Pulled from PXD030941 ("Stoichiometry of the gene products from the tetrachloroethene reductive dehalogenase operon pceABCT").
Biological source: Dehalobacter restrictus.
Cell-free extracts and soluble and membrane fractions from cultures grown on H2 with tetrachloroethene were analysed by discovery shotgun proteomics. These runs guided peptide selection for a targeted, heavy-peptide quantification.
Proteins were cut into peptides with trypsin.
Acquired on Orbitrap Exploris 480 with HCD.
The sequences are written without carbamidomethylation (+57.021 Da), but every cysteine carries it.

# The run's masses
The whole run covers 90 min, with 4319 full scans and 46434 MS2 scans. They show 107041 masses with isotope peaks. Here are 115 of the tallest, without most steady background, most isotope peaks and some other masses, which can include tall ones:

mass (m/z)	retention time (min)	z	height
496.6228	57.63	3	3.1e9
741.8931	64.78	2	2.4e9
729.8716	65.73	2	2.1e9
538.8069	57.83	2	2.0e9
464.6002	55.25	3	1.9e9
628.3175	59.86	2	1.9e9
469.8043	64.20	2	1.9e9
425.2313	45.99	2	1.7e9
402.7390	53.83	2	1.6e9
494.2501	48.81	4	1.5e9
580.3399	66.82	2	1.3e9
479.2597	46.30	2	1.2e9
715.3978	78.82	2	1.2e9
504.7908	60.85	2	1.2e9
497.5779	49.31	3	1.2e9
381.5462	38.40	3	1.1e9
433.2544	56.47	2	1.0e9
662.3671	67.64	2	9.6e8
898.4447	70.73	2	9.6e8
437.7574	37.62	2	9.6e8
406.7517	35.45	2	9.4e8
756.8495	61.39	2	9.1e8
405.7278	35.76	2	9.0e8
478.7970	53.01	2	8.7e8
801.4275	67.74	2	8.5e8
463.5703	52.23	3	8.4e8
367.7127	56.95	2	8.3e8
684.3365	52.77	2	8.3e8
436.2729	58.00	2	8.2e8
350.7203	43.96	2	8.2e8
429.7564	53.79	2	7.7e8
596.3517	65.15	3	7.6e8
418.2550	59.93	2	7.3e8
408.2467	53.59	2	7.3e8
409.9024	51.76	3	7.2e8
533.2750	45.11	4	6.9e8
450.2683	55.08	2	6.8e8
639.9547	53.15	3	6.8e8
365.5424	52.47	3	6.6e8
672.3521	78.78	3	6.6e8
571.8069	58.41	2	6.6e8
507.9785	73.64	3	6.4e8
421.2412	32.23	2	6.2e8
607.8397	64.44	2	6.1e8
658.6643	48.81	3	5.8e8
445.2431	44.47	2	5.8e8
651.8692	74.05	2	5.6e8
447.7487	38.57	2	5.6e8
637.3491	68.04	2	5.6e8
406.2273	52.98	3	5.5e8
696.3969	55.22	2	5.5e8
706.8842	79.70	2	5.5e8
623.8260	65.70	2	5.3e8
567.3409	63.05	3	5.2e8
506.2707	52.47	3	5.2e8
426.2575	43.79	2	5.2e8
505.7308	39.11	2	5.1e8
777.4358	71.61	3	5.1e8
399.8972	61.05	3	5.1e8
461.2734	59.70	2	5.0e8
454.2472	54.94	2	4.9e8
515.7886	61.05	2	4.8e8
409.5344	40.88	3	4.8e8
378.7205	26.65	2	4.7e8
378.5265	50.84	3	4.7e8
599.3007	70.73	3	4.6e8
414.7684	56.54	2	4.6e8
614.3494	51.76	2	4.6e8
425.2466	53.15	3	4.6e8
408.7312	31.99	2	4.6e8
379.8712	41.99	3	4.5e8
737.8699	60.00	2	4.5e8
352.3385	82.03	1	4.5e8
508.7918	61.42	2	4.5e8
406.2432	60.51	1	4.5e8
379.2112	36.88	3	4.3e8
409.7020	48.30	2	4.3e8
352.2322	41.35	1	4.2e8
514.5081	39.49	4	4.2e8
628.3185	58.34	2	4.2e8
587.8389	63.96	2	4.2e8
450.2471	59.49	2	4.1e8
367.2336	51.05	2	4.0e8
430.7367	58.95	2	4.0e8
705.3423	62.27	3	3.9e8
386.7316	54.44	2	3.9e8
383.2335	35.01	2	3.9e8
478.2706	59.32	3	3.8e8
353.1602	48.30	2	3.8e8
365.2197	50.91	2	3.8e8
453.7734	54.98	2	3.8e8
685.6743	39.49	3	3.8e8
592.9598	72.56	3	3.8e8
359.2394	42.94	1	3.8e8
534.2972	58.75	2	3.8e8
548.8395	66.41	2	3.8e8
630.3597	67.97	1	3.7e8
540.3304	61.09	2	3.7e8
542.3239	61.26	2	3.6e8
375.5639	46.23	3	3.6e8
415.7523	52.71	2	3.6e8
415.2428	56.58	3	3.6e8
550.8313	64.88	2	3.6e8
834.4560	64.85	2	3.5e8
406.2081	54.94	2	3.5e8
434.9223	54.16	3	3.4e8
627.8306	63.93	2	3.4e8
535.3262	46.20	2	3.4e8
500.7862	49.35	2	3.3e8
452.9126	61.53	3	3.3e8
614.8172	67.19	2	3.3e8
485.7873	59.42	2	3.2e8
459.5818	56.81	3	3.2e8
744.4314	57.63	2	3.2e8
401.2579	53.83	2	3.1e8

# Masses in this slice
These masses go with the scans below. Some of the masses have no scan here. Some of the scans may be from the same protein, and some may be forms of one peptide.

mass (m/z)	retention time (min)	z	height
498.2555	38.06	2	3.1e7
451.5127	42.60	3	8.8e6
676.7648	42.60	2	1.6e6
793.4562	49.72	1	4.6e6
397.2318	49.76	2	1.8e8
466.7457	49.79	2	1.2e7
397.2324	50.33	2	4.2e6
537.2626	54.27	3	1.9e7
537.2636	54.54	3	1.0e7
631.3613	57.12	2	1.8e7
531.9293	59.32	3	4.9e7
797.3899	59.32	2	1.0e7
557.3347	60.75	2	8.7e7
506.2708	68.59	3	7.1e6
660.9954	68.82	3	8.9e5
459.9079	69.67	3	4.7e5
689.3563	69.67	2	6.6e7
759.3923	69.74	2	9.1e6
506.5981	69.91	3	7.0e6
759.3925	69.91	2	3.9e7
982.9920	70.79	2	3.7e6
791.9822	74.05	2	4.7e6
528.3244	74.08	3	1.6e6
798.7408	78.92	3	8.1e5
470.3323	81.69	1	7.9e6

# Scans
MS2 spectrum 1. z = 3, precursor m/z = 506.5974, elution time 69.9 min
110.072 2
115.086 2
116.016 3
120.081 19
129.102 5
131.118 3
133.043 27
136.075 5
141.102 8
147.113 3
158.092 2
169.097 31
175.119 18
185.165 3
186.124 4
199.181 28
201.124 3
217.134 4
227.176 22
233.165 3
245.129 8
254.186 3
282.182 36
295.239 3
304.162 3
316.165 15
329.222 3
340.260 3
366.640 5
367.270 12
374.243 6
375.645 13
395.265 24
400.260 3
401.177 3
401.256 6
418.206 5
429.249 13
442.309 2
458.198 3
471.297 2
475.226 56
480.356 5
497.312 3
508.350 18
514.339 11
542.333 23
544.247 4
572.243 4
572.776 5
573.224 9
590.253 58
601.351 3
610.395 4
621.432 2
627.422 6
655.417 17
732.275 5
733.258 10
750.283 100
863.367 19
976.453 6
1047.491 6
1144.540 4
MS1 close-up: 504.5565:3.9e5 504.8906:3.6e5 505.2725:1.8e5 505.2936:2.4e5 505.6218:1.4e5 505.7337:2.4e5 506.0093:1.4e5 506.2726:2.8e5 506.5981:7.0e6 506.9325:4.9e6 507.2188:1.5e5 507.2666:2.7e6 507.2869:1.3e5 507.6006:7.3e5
Likeliest peptide: ILFPALICN[+0.9840]GNER (0.99)
Protein: Chromosome segregation protein ParM (GQ588_07230, A0A857DGK6)
Marked peaks:
mz,ion
120.081,Imm-F
133.043,Imm-C(cam)
141.102,int. PA-CO
158.092,y1-NH3+
169.097,int. PA
175.119,y1+
199.181,a2+
217.134,int. FP-CO
227.176,b2+
245.129,int. FP
282.182,int. PAL
304.162,y2+
316.165,int. FPA
366.640,y6-H2O++
374.243,b3+
375.645,y6++
395.265,int. PALI
401.177,y3-NH3+
418.206,y3+
429.249,int. LFPA
458.198,y4-NH3+
471.297,b4+
475.226,y4+
514.339,a5+
542.333,b5+
572.243,y5-H2O+
572.776,y10++
573.224,y5-NH3+
590.253,y5+
627.422,a6+
655.417,b6+
732.275,y6-H2O+
733.258,y6-NH3+
750.283,y6+
863.367,y7+
976.453,y8+
1047.491,y9+
1144.540,y10+

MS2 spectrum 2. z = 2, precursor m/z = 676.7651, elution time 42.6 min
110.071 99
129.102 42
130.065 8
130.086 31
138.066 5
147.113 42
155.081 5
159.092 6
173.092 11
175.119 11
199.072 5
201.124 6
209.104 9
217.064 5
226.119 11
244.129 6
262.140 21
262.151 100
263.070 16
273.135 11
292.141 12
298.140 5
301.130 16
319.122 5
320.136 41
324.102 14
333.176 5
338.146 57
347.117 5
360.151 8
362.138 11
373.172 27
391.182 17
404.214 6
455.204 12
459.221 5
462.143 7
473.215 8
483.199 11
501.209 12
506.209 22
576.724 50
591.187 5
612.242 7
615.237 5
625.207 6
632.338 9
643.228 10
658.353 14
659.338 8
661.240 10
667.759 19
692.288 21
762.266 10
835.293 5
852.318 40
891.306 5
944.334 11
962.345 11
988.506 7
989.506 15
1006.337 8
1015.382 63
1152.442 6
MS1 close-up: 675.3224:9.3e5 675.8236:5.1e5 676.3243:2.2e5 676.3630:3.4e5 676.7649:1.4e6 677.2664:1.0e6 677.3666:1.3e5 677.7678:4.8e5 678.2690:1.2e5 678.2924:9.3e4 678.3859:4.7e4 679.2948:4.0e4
Likeliest peptide: EAHYCWDEDK (0.99)
Protein: Chromosome segregation protein ParM (GQ588_07230, A0A857DGK6)
Marked peaks:
mz,ion
110.071,Imm-H
129.102,y1-H2O+
130.086,y1-NH3+
147.113,y1+
159.092,Imm-W
173.092,a2+
209.104,int. AH
244.129,y2-H2O+
262.140,y2+
273.135,int. HY-CO
301.130,int. HY
319.122,int. CW-CO
320.136,b3-H2O+
324.102,int. YC
338.146,b3+
347.117,int. CW
373.172,y3-H2O+
391.182,y3+
462.143,int. CWD
473.215,a4+
483.199,b4-H2O+
501.209,b4+
506.209,y4+
576.724,y8++
591.187,int. CWDE
612.242,y9++
625.207,int. YCWD
643.228,b5-H2O+
661.240,b5+
667.759,precursor-H2O++
692.288,y5+
835.293,y6-NH3+
852.318,y6+
944.334,b7-H2O+
962.345,b7+
1015.382,y7+
1152.442,y8+

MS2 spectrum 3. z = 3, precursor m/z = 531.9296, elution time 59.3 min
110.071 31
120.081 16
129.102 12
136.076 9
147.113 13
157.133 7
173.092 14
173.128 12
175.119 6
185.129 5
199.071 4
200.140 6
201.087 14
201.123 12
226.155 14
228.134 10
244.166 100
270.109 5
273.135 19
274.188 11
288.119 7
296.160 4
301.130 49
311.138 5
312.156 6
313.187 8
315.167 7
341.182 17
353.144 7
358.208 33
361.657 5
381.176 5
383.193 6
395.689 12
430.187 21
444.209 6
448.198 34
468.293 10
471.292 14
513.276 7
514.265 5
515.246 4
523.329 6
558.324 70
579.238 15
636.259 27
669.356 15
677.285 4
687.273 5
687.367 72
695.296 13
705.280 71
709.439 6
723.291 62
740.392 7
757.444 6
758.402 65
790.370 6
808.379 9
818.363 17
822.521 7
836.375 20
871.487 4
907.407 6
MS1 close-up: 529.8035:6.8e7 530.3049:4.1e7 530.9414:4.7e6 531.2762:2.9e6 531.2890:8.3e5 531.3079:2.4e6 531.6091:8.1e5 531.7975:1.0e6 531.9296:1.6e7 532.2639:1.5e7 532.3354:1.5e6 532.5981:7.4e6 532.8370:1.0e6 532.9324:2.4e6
Likeliest peptide: HYFMGSLAESLNPK (0.99)
Protein: Chromosome segregation protein ParM (GQ588_07230, A0A857DGK6)
Marked peaks:
mz,ion
110.071,Imm-H
120.081,Imm-F
129.102,y1-H2O+
136.076,Imm-Y
147.113,y1+
157.133,int. LA-CO
173.092,int. AE-CO
173.128,int. SL-CO
185.129,int. LA
200.140,int. LN-CO
201.087,int. AE
201.123,int. SL
226.155,y2-H2O+
228.134,int. LN
244.166,y2+
270.109,int. AES-H2O
273.135,a2+
288.119,int. AES
301.130,b2+
311.138,int. YF
315.167,int. SLN
341.182,y3-NH3+
353.144,b6-H2O++
358.208,y3+
430.187,b3-H2O+
444.209,int. ESLN
448.198,b3+
471.292,y4+
558.324,y5+
579.238,b4+
636.259,b5+
669.356,y6-H2O+
687.367,y6+
695.296,a6+
705.280,b6-H2O+
723.291,b6+
740.392,y7-H2O+
758.402,y7+
808.379,a7+
818.363,b7-H2O+
836.375,b7+
871.487,y8+
907.407,b8+

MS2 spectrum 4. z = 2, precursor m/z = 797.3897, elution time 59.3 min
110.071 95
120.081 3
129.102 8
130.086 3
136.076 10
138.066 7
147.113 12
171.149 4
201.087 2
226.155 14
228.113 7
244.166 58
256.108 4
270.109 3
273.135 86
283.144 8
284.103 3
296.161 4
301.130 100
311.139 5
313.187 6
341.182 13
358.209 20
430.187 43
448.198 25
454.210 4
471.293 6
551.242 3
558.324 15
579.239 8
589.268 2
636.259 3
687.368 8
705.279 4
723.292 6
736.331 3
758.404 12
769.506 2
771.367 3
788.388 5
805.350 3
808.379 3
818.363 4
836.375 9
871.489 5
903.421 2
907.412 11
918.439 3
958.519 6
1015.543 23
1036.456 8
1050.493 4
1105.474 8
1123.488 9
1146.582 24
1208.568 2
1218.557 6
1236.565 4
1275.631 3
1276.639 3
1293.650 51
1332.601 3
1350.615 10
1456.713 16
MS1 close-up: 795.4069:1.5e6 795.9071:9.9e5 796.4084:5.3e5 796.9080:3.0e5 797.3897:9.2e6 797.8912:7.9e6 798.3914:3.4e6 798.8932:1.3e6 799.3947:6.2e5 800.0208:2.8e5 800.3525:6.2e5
The same neutral mass as scan 3, at another charge and at about the same time. Shared peaks include scan 3's y1+, y2+, y3+, y4+, y5+, y6+, y7+ and y8+.
Likeliest peptide: HYFMGSLAESLNPK (0.99)
Protein: Chromosome segregation protein ParM (GQ588_07230, A0A857DGK6)
Marked peaks:
mz,ion
110.071,Imm-H
120.081,Imm-F
129.102,y1-H2O+
130.086,y1-NH3+
136.076,Imm-Y
147.113,y1+
201.087,int. AE
226.155,y2-H2O+
244.166,y2+
273.135,a2+
283.144,int. YF-CO
301.130,b2+
311.139,int. YF
341.182,y3-NH3+
358.209,y3+
430.187,b3-H2O+
448.198,b3+
454.210,b8++
471.293,y4+
551.242,a4+
558.324,y5+
579.239,b4+
636.259,b5+
687.368,y6+
705.279,b6-H2O+
723.292,b6+
758.404,y7+
788.388,precursor-H2O++
808.379,a7+
818.363,b7-H2O+
836.375,b7+
871.489,y8+
907.412,b8+
958.519,y9+
1015.543,y10+
1036.456,b9+
1105.474,b10-H2O+
1123.488,b10+
1146.582,y11+
1218.557,b11-H2O+
1236.565,b11+
1275.631,y12-H2O+
1276.639,y12-H2O+ isotope
1293.650,y12+
1332.601,b12-H2O+
1350.615,b12+
1456.713,y13+

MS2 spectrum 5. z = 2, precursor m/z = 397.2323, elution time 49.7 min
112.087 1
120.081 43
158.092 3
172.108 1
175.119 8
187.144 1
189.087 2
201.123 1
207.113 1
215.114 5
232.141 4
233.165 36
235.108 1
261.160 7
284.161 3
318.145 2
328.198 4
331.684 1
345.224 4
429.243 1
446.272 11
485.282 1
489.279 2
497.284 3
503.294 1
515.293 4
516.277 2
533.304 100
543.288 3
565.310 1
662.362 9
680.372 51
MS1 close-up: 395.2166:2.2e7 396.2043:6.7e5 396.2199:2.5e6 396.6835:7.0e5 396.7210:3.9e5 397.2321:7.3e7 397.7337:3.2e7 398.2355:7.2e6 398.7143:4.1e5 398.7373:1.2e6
Likeliest peptide: IFSTLGR (0.98)
Protein: Chromosome segregation protein ParM (GQ588_07230, A0A857DGK6)
Marked peaks:
mz,ion
112.087,Imm-R-NH3
120.081,Imm-F
158.092,y1-NH3+
175.119,y1+
189.087,int. ST
207.113,int. FS-CO
215.114,y2-NH3+
232.141,y2+
233.165,a2+
235.108,int. FS
261.160,b2+
328.198,y3-NH3+
331.684,y6-H2O++
345.224,y3+
429.243,y4-NH3+
446.272,y4+
515.293,y5-H2O+
516.277,y5-NH3+
533.304,y5+
662.362,y6-H2O+
680.372,y6+

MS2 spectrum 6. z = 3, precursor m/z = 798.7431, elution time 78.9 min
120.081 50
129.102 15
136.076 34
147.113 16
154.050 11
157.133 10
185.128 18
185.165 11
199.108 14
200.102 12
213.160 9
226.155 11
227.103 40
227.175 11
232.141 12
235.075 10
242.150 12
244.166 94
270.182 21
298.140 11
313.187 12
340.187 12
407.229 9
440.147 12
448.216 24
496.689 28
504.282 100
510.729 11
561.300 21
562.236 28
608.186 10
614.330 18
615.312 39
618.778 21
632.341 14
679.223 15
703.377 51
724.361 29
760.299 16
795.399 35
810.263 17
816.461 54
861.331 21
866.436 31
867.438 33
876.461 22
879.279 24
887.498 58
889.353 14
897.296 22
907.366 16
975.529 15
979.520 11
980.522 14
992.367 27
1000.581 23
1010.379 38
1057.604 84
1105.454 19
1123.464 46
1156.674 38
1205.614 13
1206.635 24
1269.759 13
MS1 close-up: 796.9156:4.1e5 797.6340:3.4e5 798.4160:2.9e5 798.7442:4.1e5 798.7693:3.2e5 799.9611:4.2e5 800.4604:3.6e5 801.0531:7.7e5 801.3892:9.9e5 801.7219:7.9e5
Likeliest peptide: SM[+15.9949]DEEAMSLLIVGLALAQPYPK picked at isotope +2 (0.99)
Protein: Chromosome segregation protein ParM (GQ588_07230, A0A857DGK6)
Marked peaks:
mz,ion
129.102,y1-H2O+
136.076,Imm-Y
147.113,y1+
157.133,int. LA-CO
185.128,int. LA
185.165,int. IV-CO
200.102,int. AQ
213.160,int. IV
226.155,y2-H2O+
227.175,int. LL
235.075,b2+
242.150,int. GLA
244.166,y2+
270.182,int. IVG
313.187,int. LAQ
407.229,y3+
504.282,y4+
608.186,b5+
615.312,y5-NH3+
632.341,y5+
679.223,b6+
703.377,y6+
810.263,b7+
816.461,y7+
879.279,b8-H2O+
887.498,y8+
897.296,b8+
992.367,b9-H2O+
1000.581,y9+
1010.379,b9+
1057.604,y10+
1105.454,b10-H2O+
1123.464,b10+
1156.674,y11+
1269.759,y12+

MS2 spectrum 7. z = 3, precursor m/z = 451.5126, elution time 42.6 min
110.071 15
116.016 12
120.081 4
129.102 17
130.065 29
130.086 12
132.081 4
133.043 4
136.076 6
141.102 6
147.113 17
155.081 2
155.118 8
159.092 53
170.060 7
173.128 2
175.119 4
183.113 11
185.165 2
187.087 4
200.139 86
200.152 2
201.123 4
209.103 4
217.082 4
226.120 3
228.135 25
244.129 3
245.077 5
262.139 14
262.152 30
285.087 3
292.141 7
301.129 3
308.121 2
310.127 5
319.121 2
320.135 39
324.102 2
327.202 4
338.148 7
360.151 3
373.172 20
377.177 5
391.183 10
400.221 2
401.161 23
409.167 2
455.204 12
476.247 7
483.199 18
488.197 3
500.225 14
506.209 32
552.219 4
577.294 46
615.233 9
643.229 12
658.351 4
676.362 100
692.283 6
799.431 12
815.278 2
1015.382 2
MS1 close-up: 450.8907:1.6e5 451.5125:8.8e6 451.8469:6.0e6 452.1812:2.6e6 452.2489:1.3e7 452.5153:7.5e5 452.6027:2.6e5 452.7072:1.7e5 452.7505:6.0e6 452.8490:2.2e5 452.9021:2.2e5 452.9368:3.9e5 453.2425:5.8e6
The same neutral mass as scan 2, in a different charge state and at about the same time. The peaks in common include scan 2's b3+, y1+, y2+, y3+, y4+, y5+ and y7+.
Likeliest peptide: EAHYCWDEDK (0.99)
Protein: Chromosome segregation protein ParM (GQ588_07230, A0A857DGK6)
Marked peaks:
mz,ion
110.071,Imm-H
129.102,y1-H2O+
130.086,y1-NH3+
133.043,Imm-C(cam)
136.076,Imm-Y
147.113,y1+
159.092,Imm-W
187.087,y3-H2O++
244.129,y2-H2O+
262.139,y2+
320.135,b3-H2O+
338.148,b3+
373.172,y3-H2O+
391.183,y3+
483.199,b4-H2O+
488.197,y4-H2O+
506.209,y4+
643.229,b5-H2O+
692.283,y5+
1015.382,y7+

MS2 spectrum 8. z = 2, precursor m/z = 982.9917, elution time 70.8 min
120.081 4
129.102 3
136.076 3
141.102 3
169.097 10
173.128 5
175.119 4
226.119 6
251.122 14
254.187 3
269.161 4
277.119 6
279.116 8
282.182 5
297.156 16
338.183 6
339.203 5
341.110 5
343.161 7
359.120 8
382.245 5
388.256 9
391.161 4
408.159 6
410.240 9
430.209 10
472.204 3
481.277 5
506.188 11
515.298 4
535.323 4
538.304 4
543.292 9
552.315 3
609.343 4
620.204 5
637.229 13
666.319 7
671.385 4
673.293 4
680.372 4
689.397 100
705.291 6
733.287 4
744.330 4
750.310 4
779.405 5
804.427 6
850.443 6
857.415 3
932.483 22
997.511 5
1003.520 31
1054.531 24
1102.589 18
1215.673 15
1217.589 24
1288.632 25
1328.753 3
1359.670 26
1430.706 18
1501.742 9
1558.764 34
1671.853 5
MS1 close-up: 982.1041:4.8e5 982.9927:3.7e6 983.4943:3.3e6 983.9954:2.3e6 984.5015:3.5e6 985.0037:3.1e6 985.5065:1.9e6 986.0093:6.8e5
Likeliest peptide: MFENDILVAGADPGFGAIK (0.99)
Protein: Chromosome segregation protein ParM (GQ588_07230, A0A857DGK6)
Marked peaks:
mz,ion
120.081,Imm-F
129.102,y1-H2O+
251.122,a2+
277.119,int. FE
279.116,b2+
341.110,int. END-H2O
343.161,int. NDI
359.120,int. END
388.256,y4+
391.161,int. FEN
408.159,b3+
430.209,int. PGFGA
472.204,int. ENDI
506.188,int. FEND
535.323,y5+
543.292,int. PGFGAI
620.204,b5-NH3+
637.229,b5+
689.397,y7+
733.287,b6-NH3+
750.310,b6+
804.427,y8+
932.483,y10+
1003.520,y11+
1102.589,y12+
1215.673,y13+
1328.753,y14+

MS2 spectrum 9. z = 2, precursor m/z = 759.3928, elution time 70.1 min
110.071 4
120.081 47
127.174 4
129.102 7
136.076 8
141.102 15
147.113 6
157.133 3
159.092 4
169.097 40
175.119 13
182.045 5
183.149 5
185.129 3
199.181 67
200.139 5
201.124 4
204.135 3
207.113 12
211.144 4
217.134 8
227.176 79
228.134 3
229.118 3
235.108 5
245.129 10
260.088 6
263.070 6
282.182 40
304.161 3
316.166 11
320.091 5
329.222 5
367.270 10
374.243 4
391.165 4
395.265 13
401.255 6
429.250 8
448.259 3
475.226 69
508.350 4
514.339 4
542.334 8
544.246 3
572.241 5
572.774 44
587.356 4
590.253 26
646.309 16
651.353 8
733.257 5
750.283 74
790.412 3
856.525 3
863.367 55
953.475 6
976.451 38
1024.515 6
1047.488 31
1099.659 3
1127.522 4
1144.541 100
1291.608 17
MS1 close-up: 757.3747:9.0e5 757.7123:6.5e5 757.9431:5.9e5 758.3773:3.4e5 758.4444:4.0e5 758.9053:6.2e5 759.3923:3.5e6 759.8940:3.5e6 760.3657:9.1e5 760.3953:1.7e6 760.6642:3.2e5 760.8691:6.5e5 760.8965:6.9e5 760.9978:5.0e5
Same neutral mass as scan 1, at another charge and at about the same time. The peaks in common include that scan's y4+, y5+, y6+, y7+, y8+, y9+, y10+ and y10++.
Likeliest peptide: ILFPALICN[+0.9840]GNER (0.99)
Protein: Chromosome segregation protein ParM (GQ588_07230, A0A857DGK6)
Marked peaks:
mz,ion
120.081,Imm-F
141.102,int. PA-CO
157.133,int. AL-CO
169.097,int. PA
175.119,y1+
185.129,int. AL
199.181,a2+
217.134,int. FP-CO
227.176,b2+
245.129,int. FP
282.182,int. PAL
304.161,y2+
316.166,int. FPA
374.243,b3+
395.265,int. PALI
429.250,int. LFPA
475.226,y4+
514.339,a5+
542.334,b5+
572.241,y5-H2O+
572.774,y10++
590.253,y5+
646.309,y11++
733.257,y6-NH3+
750.283,y6+
863.367,y7+
976.451,y8+
1047.488,y9+
1127.522,y10-NH3+
1144.541,y10+
1291.608,y11+

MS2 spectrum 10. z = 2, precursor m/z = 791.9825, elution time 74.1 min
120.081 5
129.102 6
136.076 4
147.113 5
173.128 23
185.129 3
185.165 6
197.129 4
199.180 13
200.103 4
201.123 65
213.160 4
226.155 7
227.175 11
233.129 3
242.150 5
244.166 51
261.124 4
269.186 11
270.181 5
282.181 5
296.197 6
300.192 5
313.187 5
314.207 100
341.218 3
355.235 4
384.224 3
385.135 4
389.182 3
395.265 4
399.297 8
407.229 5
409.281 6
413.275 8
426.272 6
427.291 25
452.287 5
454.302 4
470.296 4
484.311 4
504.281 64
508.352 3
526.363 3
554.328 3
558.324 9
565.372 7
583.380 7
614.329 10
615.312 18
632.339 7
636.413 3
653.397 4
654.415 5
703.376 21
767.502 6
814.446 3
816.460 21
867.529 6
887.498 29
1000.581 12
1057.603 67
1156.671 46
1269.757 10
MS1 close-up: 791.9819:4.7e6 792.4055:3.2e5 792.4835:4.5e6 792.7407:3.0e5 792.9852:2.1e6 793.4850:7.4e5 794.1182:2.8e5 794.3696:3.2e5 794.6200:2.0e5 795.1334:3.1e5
Likeliest peptide: SLLIVGLALAQPYPK (0.99)
Protein: Chromosome segregation protein ParM (GQ588_07230, A0A857DGK6)
Marked peaks:
mz,ion
129.102,y1-H2O+
136.076,Imm-Y
147.113,y1+
173.128,a2+
185.129,int. LA
185.165,int. IV-CO
199.180,int. LL-CO
200.103,int. AQ
201.123,b2+
213.160,int. IV
226.155,y2-H2O+
227.175,int. LL
233.129,int. PY-CO
242.150,int. GLA
244.166,y2+
261.124,int. PY
270.181,int. IVG
296.197,b3-H2O+
313.187,int. LAQ
314.207,b3+
341.218,int. VGLA
355.235,int. GLAL
384.224,int. ALAQ
389.182,int. QPY
399.297,a4+
407.229,y3+
409.281,b4-H2O+
427.291,b4+
504.281,y4+
508.352,b5-H2O+
526.363,b5+
565.372,b6-H2O+
583.380,b6+
615.312,y5-NH3+
632.339,y5+
703.376,y6+
767.502,b8+
816.460,y7+
887.498,y8+
1000.581,y9+
1057.603,y10+
1156.671,y11+
1269.757,y12+

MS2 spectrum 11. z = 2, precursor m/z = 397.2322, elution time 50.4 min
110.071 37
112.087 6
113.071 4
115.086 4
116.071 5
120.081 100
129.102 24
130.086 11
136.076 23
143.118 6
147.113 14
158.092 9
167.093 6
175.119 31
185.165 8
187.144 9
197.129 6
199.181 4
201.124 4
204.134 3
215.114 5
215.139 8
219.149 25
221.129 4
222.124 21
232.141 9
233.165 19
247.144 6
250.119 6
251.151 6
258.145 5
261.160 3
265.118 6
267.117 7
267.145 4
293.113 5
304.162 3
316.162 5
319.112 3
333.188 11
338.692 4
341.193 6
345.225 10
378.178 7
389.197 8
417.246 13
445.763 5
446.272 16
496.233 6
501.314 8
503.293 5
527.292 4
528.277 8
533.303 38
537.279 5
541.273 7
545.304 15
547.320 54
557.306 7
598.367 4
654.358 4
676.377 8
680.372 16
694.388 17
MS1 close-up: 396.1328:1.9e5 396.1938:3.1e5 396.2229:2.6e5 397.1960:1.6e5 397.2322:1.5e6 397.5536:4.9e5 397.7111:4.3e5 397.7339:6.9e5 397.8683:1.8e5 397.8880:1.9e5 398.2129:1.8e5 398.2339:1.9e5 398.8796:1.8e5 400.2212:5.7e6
Same precursor as scan 5. Shared peaks include scan 5's b2+, y1+, y2+, y3+, y4+, y5+ and y6+.
Likeliest peptide: IFSTLGR (0.90)
Protein: Chromosome segregation protein ParM (GQ588_07230, A0A857DGK6)
Marked peaks:
mz,ion
112.087,Imm-R-NH3
120.081,Imm-F
158.092,y1-NH3+
175.119,y1+
215.114,y2-NH3+
232.141,y2+
233.165,a2+
261.160,b2+
345.225,y3+
446.272,y4+
533.303,y5+
680.372,y6+

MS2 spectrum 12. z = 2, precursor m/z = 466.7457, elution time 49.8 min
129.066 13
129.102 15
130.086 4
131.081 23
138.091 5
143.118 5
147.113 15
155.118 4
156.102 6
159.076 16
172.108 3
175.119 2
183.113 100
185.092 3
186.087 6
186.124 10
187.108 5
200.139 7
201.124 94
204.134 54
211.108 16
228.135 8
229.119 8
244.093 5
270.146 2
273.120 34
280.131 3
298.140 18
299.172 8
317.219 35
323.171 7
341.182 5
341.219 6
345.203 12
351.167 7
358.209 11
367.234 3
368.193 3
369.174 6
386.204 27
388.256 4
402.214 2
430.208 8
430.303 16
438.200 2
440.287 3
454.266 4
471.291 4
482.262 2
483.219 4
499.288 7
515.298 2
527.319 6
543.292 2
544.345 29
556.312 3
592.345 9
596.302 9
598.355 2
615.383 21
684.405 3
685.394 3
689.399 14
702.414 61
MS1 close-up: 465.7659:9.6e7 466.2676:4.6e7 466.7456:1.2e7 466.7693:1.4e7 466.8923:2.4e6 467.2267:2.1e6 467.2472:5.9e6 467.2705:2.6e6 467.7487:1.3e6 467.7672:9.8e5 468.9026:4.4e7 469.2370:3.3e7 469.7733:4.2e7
Likeliest peptide: GADPGFGAIK (0.75) or something unlisted (0.25)
Protein: Chromosome segregation protein ParM (GQ588_07230, A0A857DGK6), if the peptide is right
Marked peaks:
mz,ion
129.066,b2+
129.102,y1-H2O+
130.086,y1-NH3+
147.113,y1+
244.093,b3+
345.203,y7++
388.256,y4+
592.345,y6+
689.399,y7+

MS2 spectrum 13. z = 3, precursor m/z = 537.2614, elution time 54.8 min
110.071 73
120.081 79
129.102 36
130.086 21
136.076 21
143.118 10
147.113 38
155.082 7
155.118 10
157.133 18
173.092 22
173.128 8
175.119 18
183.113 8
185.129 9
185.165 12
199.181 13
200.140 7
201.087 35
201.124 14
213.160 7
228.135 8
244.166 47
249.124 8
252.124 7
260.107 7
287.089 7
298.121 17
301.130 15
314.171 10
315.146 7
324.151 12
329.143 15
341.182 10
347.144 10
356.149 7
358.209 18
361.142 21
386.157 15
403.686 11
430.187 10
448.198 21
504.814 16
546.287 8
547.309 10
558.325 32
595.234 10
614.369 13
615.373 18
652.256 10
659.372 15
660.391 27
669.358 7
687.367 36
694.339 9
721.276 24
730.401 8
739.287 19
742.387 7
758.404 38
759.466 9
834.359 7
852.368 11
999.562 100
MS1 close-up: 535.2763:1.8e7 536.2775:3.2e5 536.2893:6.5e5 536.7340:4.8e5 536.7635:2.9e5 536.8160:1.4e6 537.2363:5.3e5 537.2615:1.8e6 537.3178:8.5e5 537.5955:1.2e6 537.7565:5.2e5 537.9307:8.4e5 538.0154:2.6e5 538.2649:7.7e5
Compared with scan 3, this peptide measures about 16.00 Da heavier. Recurring here: that scan's b2+, b3+, y1+, y2+, y3+, y5+, y6+ and y7+. Shifted by that mass: that scan's b4+ to 595.234, b5+ to 652.256, b6+ to 739.287, b7+ to 852.368.
Likeliest peptide: HYFM[+15.9949]GSLAESLNPK (0.99)
Protein: Chromosome segregation protein ParM (GQ588_07230, A0A857DGK6)
Marked peaks:
mz,ion
110.071,Imm-H
120.081,Imm-F
129.102,y1-H2O+
130.086,y1-NH3+
136.076,Imm-Y
147.113,y1+
157.133,int. LA-CO
173.092,int. AE-CO
173.128,int. SL-CO
183.113,int. SL-H2O
185.129,int. LA
200.140,int. LN-CO
201.087,int. AE
201.124,int. SL
228.135,int. LN
244.166,y2+
298.121,b4++
301.130,b2+
314.171,int. LAE
341.182,y3-NH3+
358.209,y3+
361.142,b6-H2O++
430.187,b3-H2O+
448.198,b3+
558.325,y5+
595.234,b4+
652.256,b5+
669.358,y6-H2O+
687.367,y6+
721.276,b6-H2O+
739.287,b6+
758.404,y7+
834.359,b7-H2O+
852.368,b7+

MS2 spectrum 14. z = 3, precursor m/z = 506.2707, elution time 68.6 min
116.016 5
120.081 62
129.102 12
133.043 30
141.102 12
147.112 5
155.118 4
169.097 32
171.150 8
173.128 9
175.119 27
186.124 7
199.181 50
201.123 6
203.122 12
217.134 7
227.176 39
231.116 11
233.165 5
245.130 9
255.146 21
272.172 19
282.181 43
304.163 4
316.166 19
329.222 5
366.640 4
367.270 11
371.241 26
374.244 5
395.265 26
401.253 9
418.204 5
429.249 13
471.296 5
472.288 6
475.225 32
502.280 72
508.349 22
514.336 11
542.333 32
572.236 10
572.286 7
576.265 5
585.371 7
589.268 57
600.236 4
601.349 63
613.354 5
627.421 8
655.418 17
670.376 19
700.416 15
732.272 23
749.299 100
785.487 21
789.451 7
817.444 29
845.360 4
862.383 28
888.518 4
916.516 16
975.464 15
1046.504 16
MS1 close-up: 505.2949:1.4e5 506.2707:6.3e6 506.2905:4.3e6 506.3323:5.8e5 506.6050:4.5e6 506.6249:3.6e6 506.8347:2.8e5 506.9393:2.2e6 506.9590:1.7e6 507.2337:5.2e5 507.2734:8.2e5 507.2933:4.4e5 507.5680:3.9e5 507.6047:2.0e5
Compared with scan 1, the neutral mass is about 0.98 Da lighter. Recurring here: that scan's b3+, b4+, b5+, b6+, y1+, y2+, y3+ and y4+. Moved by the same mass: that scan's y5+ to 589.268, y6+ to 749.299, y7+ to 862.383, y8+ to 975.464, y9+ to 1046.504.
Likeliest peptide: ILFPALICNGNER (0.99)
Protein: Chromosome segregation protein ParM (GQ588_07230, A0A857DGK6)
Marked peaks:
mz,ion
120.081,Imm-F
133.043,Imm-C(cam)
141.102,int. PA-CO
169.097,int. PA
175.119,y1+
199.181,a2+
217.134,int. FP-CO
227.176,b2+
245.130,int. FP
282.181,int. PAL
304.163,y2+
316.166,int. FPA
366.640,y6-NH3++
374.244,b3+
395.265,int. PALI
418.204,y3+
429.249,int. LFPA
471.296,b4+
475.225,y4+
514.336,a5+
542.333,b5+
572.286,y10++
589.268,y5+
627.421,a6+
655.418,b6+
732.272,y6-NH3+
749.299,y6+
845.360,y7-NH3+
862.383,y7+
975.464,y8+
1046.504,y9+
Further peaks fit a co-eluting peptide: KLELEGFVVMVPR (3+), giving y2+ 272.172, y3+ 371.241, y4+ 502.280, y5+ 601.349, b5+ 613.354, b6+ 670.376, y6+ 700.416, b7+ 817.444, b8+ 916.516

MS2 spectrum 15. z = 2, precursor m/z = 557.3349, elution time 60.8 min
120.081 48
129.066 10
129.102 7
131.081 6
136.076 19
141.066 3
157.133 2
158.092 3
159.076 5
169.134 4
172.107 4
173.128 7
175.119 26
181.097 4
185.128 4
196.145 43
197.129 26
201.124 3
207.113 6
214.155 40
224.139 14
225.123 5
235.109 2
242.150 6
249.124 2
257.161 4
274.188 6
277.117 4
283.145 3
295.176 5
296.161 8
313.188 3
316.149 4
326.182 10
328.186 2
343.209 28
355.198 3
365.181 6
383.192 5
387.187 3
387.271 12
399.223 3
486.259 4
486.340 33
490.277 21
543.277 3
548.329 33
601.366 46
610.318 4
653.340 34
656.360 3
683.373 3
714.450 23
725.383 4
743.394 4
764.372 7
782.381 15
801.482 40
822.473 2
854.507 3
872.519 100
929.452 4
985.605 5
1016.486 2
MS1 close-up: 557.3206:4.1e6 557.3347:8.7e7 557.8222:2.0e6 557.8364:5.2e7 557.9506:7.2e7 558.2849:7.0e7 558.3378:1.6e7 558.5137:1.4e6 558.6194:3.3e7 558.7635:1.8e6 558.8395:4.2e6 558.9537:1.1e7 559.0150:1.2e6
Likeliest peptide: QIASLDVIVR (0.99)
Protein: Chromosome segregation protein ParM (GQ588_07230, A0A857DGK6)
Marked peaks:
mz,ion
131.081,int. AS-CO
141.066,int. AS-H2O
157.133,int. IA-CO
158.092,y1-NH3+
159.076,int. AS
173.128,int. SL-CO
175.119,y1+
185.128,int. IA
201.124,int. SL
214.155,a2+
224.139,b2-H2O+
225.123,b2-NH3+
242.150,b2+
257.161,y2-NH3+
274.188,y2+
295.176,b3-H2O+
296.161,b3-NH3+
313.188,b3+
316.149,int. SLD
328.186,int. LDV
383.192,b4-NH3+
387.187,int. ASLD
387.271,y3+
486.340,y4+
548.329,precursor-H2O++
601.366,y5+
610.318,b6-H2O+
714.450,y6+
801.482,y7+
822.473,b8-H2O+
854.507,y8-H2O+
872.519,y8+
985.605,y9+

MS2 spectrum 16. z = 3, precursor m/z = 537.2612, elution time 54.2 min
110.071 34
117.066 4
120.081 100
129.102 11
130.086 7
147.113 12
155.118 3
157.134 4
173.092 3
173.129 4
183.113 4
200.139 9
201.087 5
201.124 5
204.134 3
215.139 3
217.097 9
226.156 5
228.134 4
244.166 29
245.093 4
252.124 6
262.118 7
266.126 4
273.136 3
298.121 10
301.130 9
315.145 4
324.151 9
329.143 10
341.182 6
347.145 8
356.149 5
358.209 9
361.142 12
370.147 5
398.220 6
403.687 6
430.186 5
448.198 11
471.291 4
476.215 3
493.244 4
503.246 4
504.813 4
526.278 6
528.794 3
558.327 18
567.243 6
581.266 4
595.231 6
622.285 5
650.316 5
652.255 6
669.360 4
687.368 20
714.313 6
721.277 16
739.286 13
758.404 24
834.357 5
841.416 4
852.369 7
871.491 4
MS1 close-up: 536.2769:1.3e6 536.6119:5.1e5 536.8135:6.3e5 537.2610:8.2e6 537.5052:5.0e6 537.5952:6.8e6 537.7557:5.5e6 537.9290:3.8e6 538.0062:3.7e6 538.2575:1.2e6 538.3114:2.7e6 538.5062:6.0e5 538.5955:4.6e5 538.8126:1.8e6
Same precursor as scan 13. Shared peaks include scan 13's b6+, b7+, y1+, y2+, y3+, y5+, y6+ and y7+.
Likeliest peptide: HYFM[+15.9949]GSLAESLNPK (0.99)
Protein: Chromosome segregation protein ParM (GQ588_07230, A0A857DGK6)
Marked peaks:
mz,ion
110.071,Imm-H
120.081,Imm-F
129.102,y1-H2O+
130.086,y1-NH3+
147.113,y1+
173.092,int. AE-CO
173.129,int. SL-CO
183.113,int. SL-H2O
200.139,int. LN-CO
201.087,int. AE
201.124,int. SL
226.156,y2-H2O+
228.134,int. LN
244.166,y2+
273.136,a2+
298.121,b4++
301.130,b2+
341.182,y3-NH3+
358.209,y3+
361.142,b6-H2O++
370.147,b6++
430.186,b3-H2O+
448.198,b3+
471.291,y4+
558.327,y5+
595.231,b4+
652.255,b5+
669.360,y6-H2O+
687.368,y6+
721.277,b6-H2O+
739.286,b6+
758.404,y7+
834.357,b7-H2O+
852.369,b7+
871.491,y8+

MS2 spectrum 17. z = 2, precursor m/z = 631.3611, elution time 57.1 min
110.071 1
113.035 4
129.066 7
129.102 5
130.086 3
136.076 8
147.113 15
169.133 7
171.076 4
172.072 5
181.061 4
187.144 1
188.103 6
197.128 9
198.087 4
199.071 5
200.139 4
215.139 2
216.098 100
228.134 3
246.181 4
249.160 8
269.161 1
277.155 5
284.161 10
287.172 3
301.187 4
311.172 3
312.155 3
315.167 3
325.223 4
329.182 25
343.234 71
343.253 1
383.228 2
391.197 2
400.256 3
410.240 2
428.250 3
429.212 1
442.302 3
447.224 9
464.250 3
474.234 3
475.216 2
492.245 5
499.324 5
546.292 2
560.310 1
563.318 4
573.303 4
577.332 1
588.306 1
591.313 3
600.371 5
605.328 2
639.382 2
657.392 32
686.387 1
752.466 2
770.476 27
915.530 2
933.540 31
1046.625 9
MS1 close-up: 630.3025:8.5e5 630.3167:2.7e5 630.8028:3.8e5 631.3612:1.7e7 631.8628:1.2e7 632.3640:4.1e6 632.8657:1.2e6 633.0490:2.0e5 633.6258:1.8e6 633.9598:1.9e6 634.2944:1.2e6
Likeliest peptide: TNIYLGTGVPVK (0.99)
Protein: Chromosome segregation protein ParM (GQ588_07230, A0A857DGK6)
Marked peaks:
mz,ion
129.102,y1-H2O+
130.086,y1-NH3+
136.076,Imm-Y
147.113,y1+
169.133,int. VP-CO
188.103,a2+
197.128,int. VP
198.087,b2-H2O+
199.071,b2-NH3+
200.139,int. NI-CO
216.098,b2+
228.134,int. NI
246.181,y2+
249.160,int. IY-CO
277.155,int. IY
301.187,a3+
311.172,b3-H2O+
312.155,b3-NH3+
315.167,int. GTGV
325.223,y3-H2O+
329.182,b3+
343.234,y3+
391.197,int. NIY
442.302,y4+
464.250,a4+
474.234,b4-H2O+
475.216,b4-NH3+
492.245,b4+
499.324,y5+
577.332,a5+
588.306,b5-NH3+
600.371,y6+
605.328,b5+
639.382,y7-H2O+
657.392,y7+
752.466,y8-H2O+
770.476,y8+
915.530,y9-H2O+
933.540,y9+
1046.625,y10+

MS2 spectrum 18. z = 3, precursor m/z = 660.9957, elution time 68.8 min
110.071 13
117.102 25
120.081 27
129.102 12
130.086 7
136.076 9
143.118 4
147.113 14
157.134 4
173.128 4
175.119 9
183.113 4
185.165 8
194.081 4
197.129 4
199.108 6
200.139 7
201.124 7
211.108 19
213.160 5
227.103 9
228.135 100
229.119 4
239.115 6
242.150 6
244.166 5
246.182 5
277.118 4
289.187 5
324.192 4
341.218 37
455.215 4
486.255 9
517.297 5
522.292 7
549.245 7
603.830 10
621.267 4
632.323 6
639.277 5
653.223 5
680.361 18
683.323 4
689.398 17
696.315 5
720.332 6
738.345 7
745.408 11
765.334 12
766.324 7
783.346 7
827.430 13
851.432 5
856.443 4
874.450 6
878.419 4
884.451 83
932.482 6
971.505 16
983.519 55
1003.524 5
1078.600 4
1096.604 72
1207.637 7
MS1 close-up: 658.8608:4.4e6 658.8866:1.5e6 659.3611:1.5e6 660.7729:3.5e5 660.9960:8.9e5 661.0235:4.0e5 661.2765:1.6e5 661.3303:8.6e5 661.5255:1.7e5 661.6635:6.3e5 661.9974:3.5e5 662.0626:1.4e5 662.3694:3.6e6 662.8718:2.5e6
Compared with scan 8, this peptide measures about 16.00 Da heavier. The peaks in common include that scan's y7+, y10+ and y11+. Moved by the same mass: scan 8's b5+ to 653.223.
Likeliest peptide: M[+15.9949]FENDILVAGADPGFGAIK (0.90)
Protein: Chromosome segregation protein ParM (GQ588_07230, A0A857DGK6)
Marked peaks:
mz,ion
120.081,Imm-F
129.102,y1-H2O+
130.086,y1-NH3+
147.113,y1+
653.223,b5+
689.398,y7+
932.482,y10+
1003.524,y11+

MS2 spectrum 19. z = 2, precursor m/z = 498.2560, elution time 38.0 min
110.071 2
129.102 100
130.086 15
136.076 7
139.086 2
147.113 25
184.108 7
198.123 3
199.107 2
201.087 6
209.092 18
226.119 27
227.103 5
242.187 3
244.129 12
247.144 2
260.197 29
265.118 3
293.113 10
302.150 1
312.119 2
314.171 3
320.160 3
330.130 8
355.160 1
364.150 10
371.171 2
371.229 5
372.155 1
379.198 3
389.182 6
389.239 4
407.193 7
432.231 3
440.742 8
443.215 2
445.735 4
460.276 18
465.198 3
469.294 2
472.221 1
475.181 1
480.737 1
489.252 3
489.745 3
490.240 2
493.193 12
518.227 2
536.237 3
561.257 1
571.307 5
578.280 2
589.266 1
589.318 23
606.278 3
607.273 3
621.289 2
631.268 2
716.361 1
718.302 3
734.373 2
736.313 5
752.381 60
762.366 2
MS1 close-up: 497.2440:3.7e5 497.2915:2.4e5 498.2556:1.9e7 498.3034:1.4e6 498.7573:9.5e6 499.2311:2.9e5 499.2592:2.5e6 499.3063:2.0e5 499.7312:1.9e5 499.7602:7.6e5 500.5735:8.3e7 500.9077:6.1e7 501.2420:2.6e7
Likeliest peptide: DKYEAELK (0.99)
Protein: Chromosome segregation protein ParM (GQ588_07230, A0A857DGK6)
Marked peaks:
mz,ion
129.102,y1-H2O+
130.086,y1-NH3+
136.076,Imm-Y
147.113,y1+
201.087,int. EA
226.119,b2-H2O+
227.103,b2-NH3+
242.187,y2-H2O+
244.129,b2+
260.197,y2+
265.118,int. YE-CO
293.113,int. YE
312.119,int. EAE-H2O
314.171,int. AEL
330.130,int. EAE
364.150,int. YEA
371.229,y3-H2O+
379.198,a3+
389.182,b3-H2O+
389.239,y3+
407.193,b3+
432.231,y7-NH3++
440.742,y7++
443.215,int. EAEL
460.276,y4+
489.252,precursor-H2O++
489.745,precursor-NH3++
493.193,int. YEAE
518.227,b4-H2O+
536.237,b4+
571.307,y5-H2O+
589.266,b5-H2O+
589.318,y5+
607.273,b5+
718.302,b6-H2O+
734.373,y6-H2O+
736.313,b6+
752.381,y6+

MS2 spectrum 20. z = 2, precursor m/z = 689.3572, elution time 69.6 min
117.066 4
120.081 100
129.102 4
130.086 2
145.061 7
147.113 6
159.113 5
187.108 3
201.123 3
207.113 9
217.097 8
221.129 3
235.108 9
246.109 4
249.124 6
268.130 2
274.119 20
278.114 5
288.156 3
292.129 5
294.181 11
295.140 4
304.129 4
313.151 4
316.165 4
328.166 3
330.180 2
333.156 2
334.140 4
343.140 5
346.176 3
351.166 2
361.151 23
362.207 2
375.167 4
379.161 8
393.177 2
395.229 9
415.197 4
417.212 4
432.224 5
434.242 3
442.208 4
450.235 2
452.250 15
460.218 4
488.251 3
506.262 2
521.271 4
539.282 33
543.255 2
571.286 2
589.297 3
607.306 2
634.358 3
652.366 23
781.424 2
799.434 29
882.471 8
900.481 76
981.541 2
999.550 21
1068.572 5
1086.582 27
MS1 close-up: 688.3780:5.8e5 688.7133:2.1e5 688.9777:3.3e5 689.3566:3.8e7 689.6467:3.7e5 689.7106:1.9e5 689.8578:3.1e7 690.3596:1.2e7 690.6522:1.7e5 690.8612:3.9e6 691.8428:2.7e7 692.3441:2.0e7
Likeliest peptide: GSFSVTFLSGTFK (0.99)
Protein: Chromosome segregation protein ParM (GQ588_07230, A0A857DGK6)
Marked peaks:
mz,ion
117.066,a2+
120.081,Imm-F
129.102,y1-H2O+
130.086,y1-NH3+
145.061,b2+
147.113,y1+
159.113,int. SV-CO
187.108,int. SV
201.123,int. VT
207.113,int. SF-CO
217.097,int. SF-H2O
221.129,int. TF-CO
235.108,int. SF
246.109,int. SGT
249.124,int. TF
274.119,b3-H2O+
288.156,int. SVT
292.129,b3+
294.181,y2+
351.166,a4+
361.151,b4-H2O+
362.207,int. TFL
379.161,b4+
393.177,int. SGTF
395.229,y3+
434.242,y4-H2O+
452.250,y4+
460.218,b5-H2O+
521.271,y5-H2O+
539.282,y5+
634.358,y6-H2O+
652.366,y6+
781.424,y7-H2O+
799.434,y7+
882.471,y8-H2O+
900.481,y8+
981.541,y9-H2O+
999.550,y9+
1068.572,y10-H2O+
1086.582,y10+

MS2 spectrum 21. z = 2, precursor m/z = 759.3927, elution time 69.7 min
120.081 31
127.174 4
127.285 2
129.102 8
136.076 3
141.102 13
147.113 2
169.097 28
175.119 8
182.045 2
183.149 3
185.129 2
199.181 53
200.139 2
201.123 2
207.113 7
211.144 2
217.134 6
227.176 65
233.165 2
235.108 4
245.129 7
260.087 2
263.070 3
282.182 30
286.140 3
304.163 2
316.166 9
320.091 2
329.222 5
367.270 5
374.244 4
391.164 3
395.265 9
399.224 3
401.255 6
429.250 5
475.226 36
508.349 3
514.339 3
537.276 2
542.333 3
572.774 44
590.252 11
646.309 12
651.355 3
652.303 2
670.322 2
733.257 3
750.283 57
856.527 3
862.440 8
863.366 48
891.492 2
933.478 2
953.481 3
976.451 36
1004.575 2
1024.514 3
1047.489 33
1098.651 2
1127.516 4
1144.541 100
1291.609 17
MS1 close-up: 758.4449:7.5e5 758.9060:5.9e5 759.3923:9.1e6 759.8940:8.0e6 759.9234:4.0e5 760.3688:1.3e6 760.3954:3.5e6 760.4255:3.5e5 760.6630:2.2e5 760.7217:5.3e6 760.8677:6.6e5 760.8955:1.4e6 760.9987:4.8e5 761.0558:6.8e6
The same precursor as scan 9 and at about the same time. Shared peaks include that scan's y6+, y7+, y8+, y9+, y10+, y10++, y11+ and y11++.
Likeliest peptide: ILFPALICN[+0.9840]GNER (0.99)
Protein: Chromosome segregation protein ParM (GQ588_07230, A0A857DGK6)
Marked peaks:
mz,ion
120.081,Imm-F
141.102,int. PA-CO
169.097,int. PA
175.119,y1+
185.129,int. AL
199.181,a2+
217.134,int. FP-CO
227.176,b2+
245.129,int. FP
282.182,int. PAL
304.163,y2+
316.166,int. FPA
374.244,b3+
395.265,int. PALI
429.250,int. LFPA
475.226,y4+
514.339,a5+
542.333,b5+
572.774,y10++
590.252,y5+
646.309,y11++
670.322,int. PALICN[+0.9840]
733.257,y6-NH3+
750.283,y6+
863.366,y7+
976.451,y8+
1047.489,y9+
1127.516,y10-NH3+
1144.541,y10+
1291.609,y11+

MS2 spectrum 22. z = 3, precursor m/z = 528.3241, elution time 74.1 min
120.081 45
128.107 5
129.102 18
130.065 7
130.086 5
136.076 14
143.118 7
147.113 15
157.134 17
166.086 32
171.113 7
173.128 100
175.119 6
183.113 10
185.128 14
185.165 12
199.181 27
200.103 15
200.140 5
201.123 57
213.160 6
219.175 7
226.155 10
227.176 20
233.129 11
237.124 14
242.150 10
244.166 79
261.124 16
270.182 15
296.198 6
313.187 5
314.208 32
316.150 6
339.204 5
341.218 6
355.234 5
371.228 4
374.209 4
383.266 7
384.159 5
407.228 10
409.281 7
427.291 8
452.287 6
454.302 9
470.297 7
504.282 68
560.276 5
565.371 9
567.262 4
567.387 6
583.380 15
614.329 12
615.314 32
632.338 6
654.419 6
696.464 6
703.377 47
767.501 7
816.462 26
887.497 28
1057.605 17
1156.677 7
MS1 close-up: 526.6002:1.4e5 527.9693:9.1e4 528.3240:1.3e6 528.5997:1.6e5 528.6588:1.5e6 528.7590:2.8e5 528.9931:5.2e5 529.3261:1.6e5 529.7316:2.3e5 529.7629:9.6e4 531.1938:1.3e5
Same neutral mass as scan 10, in a different charge state and at about the same time. Shared peaks include scan 10's y3+, y4+, y5+, y6+, y7+, y8+, y10+ and y11+.
Likeliest peptide: SLLIVGLALAQPYPK (0.99)
Protein: Chromosome segregation protein ParM (GQ588_07230, A0A857DGK6)
Marked peaks:
mz,ion
129.102,y1-H2O+
130.086,y1-NH3+
136.076,Imm-Y
143.118,int. GL-CO
147.113,y1+
157.134,int. LA-CO
171.113,int. GL
173.128,a2+
183.113,b2-H2O+
185.128,int. LA
185.165,int. IV-CO
199.181,int. LL-CO
200.103,int. AQ
201.123,b2+
213.160,int. IV
226.155,y2-H2O+
227.176,int. LL
233.129,int. PY-CO
242.150,int. GLA
244.166,y2+
261.124,int. PY
270.182,int. IVG
296.198,b3-H2O+
313.187,int. LAQ
314.208,b3+
341.218,int. VGLA
355.234,int. GLAL
383.266,int. LIVG
407.228,y3+
409.281,b4-H2O+
427.291,b4+
504.282,y4+
565.371,b6-H2O+
583.380,b6+
615.314,y5-NH3+
632.338,y5+
696.464,b7+
703.377,y6+
767.501,b8+
816.462,y7+
887.497,y8+
1057.605,y10+
1156.677,y11+

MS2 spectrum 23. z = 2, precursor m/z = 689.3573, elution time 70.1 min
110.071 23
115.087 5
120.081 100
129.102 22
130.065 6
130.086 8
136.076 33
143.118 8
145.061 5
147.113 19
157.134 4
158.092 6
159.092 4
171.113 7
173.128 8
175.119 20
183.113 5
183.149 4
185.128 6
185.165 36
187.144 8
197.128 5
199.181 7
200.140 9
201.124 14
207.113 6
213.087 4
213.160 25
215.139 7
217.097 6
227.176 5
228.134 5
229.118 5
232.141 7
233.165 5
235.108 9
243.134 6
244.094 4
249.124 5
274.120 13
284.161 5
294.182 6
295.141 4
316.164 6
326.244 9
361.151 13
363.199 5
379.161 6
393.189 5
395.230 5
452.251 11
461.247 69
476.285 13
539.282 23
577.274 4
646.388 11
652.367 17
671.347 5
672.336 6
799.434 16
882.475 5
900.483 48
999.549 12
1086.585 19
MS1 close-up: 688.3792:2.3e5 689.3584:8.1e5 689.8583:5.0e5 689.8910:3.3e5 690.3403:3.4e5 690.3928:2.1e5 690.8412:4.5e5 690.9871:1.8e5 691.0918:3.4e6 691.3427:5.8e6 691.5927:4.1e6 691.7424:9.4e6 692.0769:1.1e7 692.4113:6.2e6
The same precursor as scan 20 and at about the same time. Recurring here: scan 20's y3+, y4+, y5+, y6+, y7+, y8+, y9+ and y10+.
Likeliest peptide: GSFSVTFLSGTFK (0.99)
Protein: Chromosome segregation protein ParM (GQ588_07230, A0A857DGK6)
Marked peaks:
mz,ion
120.081,Imm-F
129.102,y1-H2O+
130.086,y1-NH3+
145.061,b2+
147.113,y1+
173.128,int. VT-CO
183.113,int. VT-H2O
201.124,int. VT
207.113,int. SF-CO
217.097,int. SF-H2O
235.108,int. SF
249.124,int. TF
274.120,b3-H2O+
294.182,y2+
361.151,b4-H2O+
379.161,b4+
395.230,y3+
452.251,y4+
539.282,y5+
652.367,y6+
799.434,y7+
882.475,y8-H2O+
900.483,y8+
999.549,y9+
1086.585,y10+

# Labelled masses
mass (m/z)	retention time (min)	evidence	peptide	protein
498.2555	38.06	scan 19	DKYEAELK	Chromosome segregation protein ParM (A0A857DGK6)
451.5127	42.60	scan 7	EAHYCWDEDK	Chromosome segregation protein ParM (A0A857DGK6)
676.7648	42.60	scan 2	EAHYCWDEDK	Chromosome segregation protein ParM (A0A857DGK6)
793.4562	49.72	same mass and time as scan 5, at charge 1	IFSTLGR	Chromosome segregation protein ParM (A0A857DGK6)
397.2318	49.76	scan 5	IFSTLGR	Chromosome segregation protein ParM (A0A857DGK6)
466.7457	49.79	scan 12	GADPGFGAIK (uncertain)	Chromosome segregation protein ParM (A0A857DGK6), if the peptide is right
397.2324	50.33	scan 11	IFSTLGR	Chromosome segregation protein ParM (A0A857DGK6)
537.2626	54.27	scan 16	HYFM[+15.9949]GSLAESLNPK	Chromosome segregation protein ParM (A0A857DGK6)
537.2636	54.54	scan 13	HYFM[+15.9949]GSLAESLNPK	Chromosome segregation protein ParM (A0A857DGK6)
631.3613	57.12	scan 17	TNIYLGTGVPVK	Chromosome segregation protein ParM (A0A857DGK6)
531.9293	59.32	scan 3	HYFMGSLAESLNPK	Chromosome segregation protein ParM (A0A857DGK6)
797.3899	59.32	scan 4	HYFMGSLAESLNPK	Chromosome segregation protein ParM (A0A857DGK6)
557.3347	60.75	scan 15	QIASLDVIVR	Chromosome segregation protein ParM (A0A857DGK6)
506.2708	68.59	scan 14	ILFPALICNGNER	Chromosome segregation protein ParM (A0A857DGK6)
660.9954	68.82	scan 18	M[+15.9949]FENDILVAGADPGFGAIK	Chromosome segregation protein ParM (A0A857DGK6)
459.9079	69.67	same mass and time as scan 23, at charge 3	GSFSVTFLSGTFK	Chromosome segregation protein ParM (A0A857DGK6)
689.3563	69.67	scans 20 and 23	GSFSVTFLSGTFK	Chromosome segregation protein ParM (A0A857DGK6)
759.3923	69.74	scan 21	ILFPALICN[+0.9840]GNER	Chromosome segregation protein ParM (A0A857DGK6)
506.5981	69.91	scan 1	ILFPALICN[+0.9840]GNER	Chromosome segregation protein ParM (A0A857DGK6)
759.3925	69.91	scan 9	ILFPALICN[+0.9840]GNER	Chromosome segregation protein ParM (A0A857DGK6)
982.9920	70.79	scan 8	MFENDILVAGADPGFGAIK	Chromosome segregation protein ParM (A0A857DGK6)
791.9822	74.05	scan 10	SLLIVGLALAQPYPK	Chromosome segregation protein ParM (A0A857DGK6)
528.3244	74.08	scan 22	SLLIVGLALAQPYPK	Chromosome segregation protein ParM (A0A857DGK6)
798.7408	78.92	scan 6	SM[+15.9949]DEEAMSLLIVGLALAQPYPK picked at isotope +2	Chromosome segregation protein ParM (A0A857DGK6)
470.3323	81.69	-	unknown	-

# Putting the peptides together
- Scans 1, 2, 3, 4, 5, 6, 7, 8, 9, 10, 11, 13, 14, 15, 16, 17, 18, 19, 20, 21, 22 and 23: 11 peptides of Chromosome segregation protein ParM (GQ588_07230, A0A857DGK6). These scans cover residues 1-19, 27-46, 58-67, 76-133 and 140-160 of its 368 residues. Scan 12 may belong here too.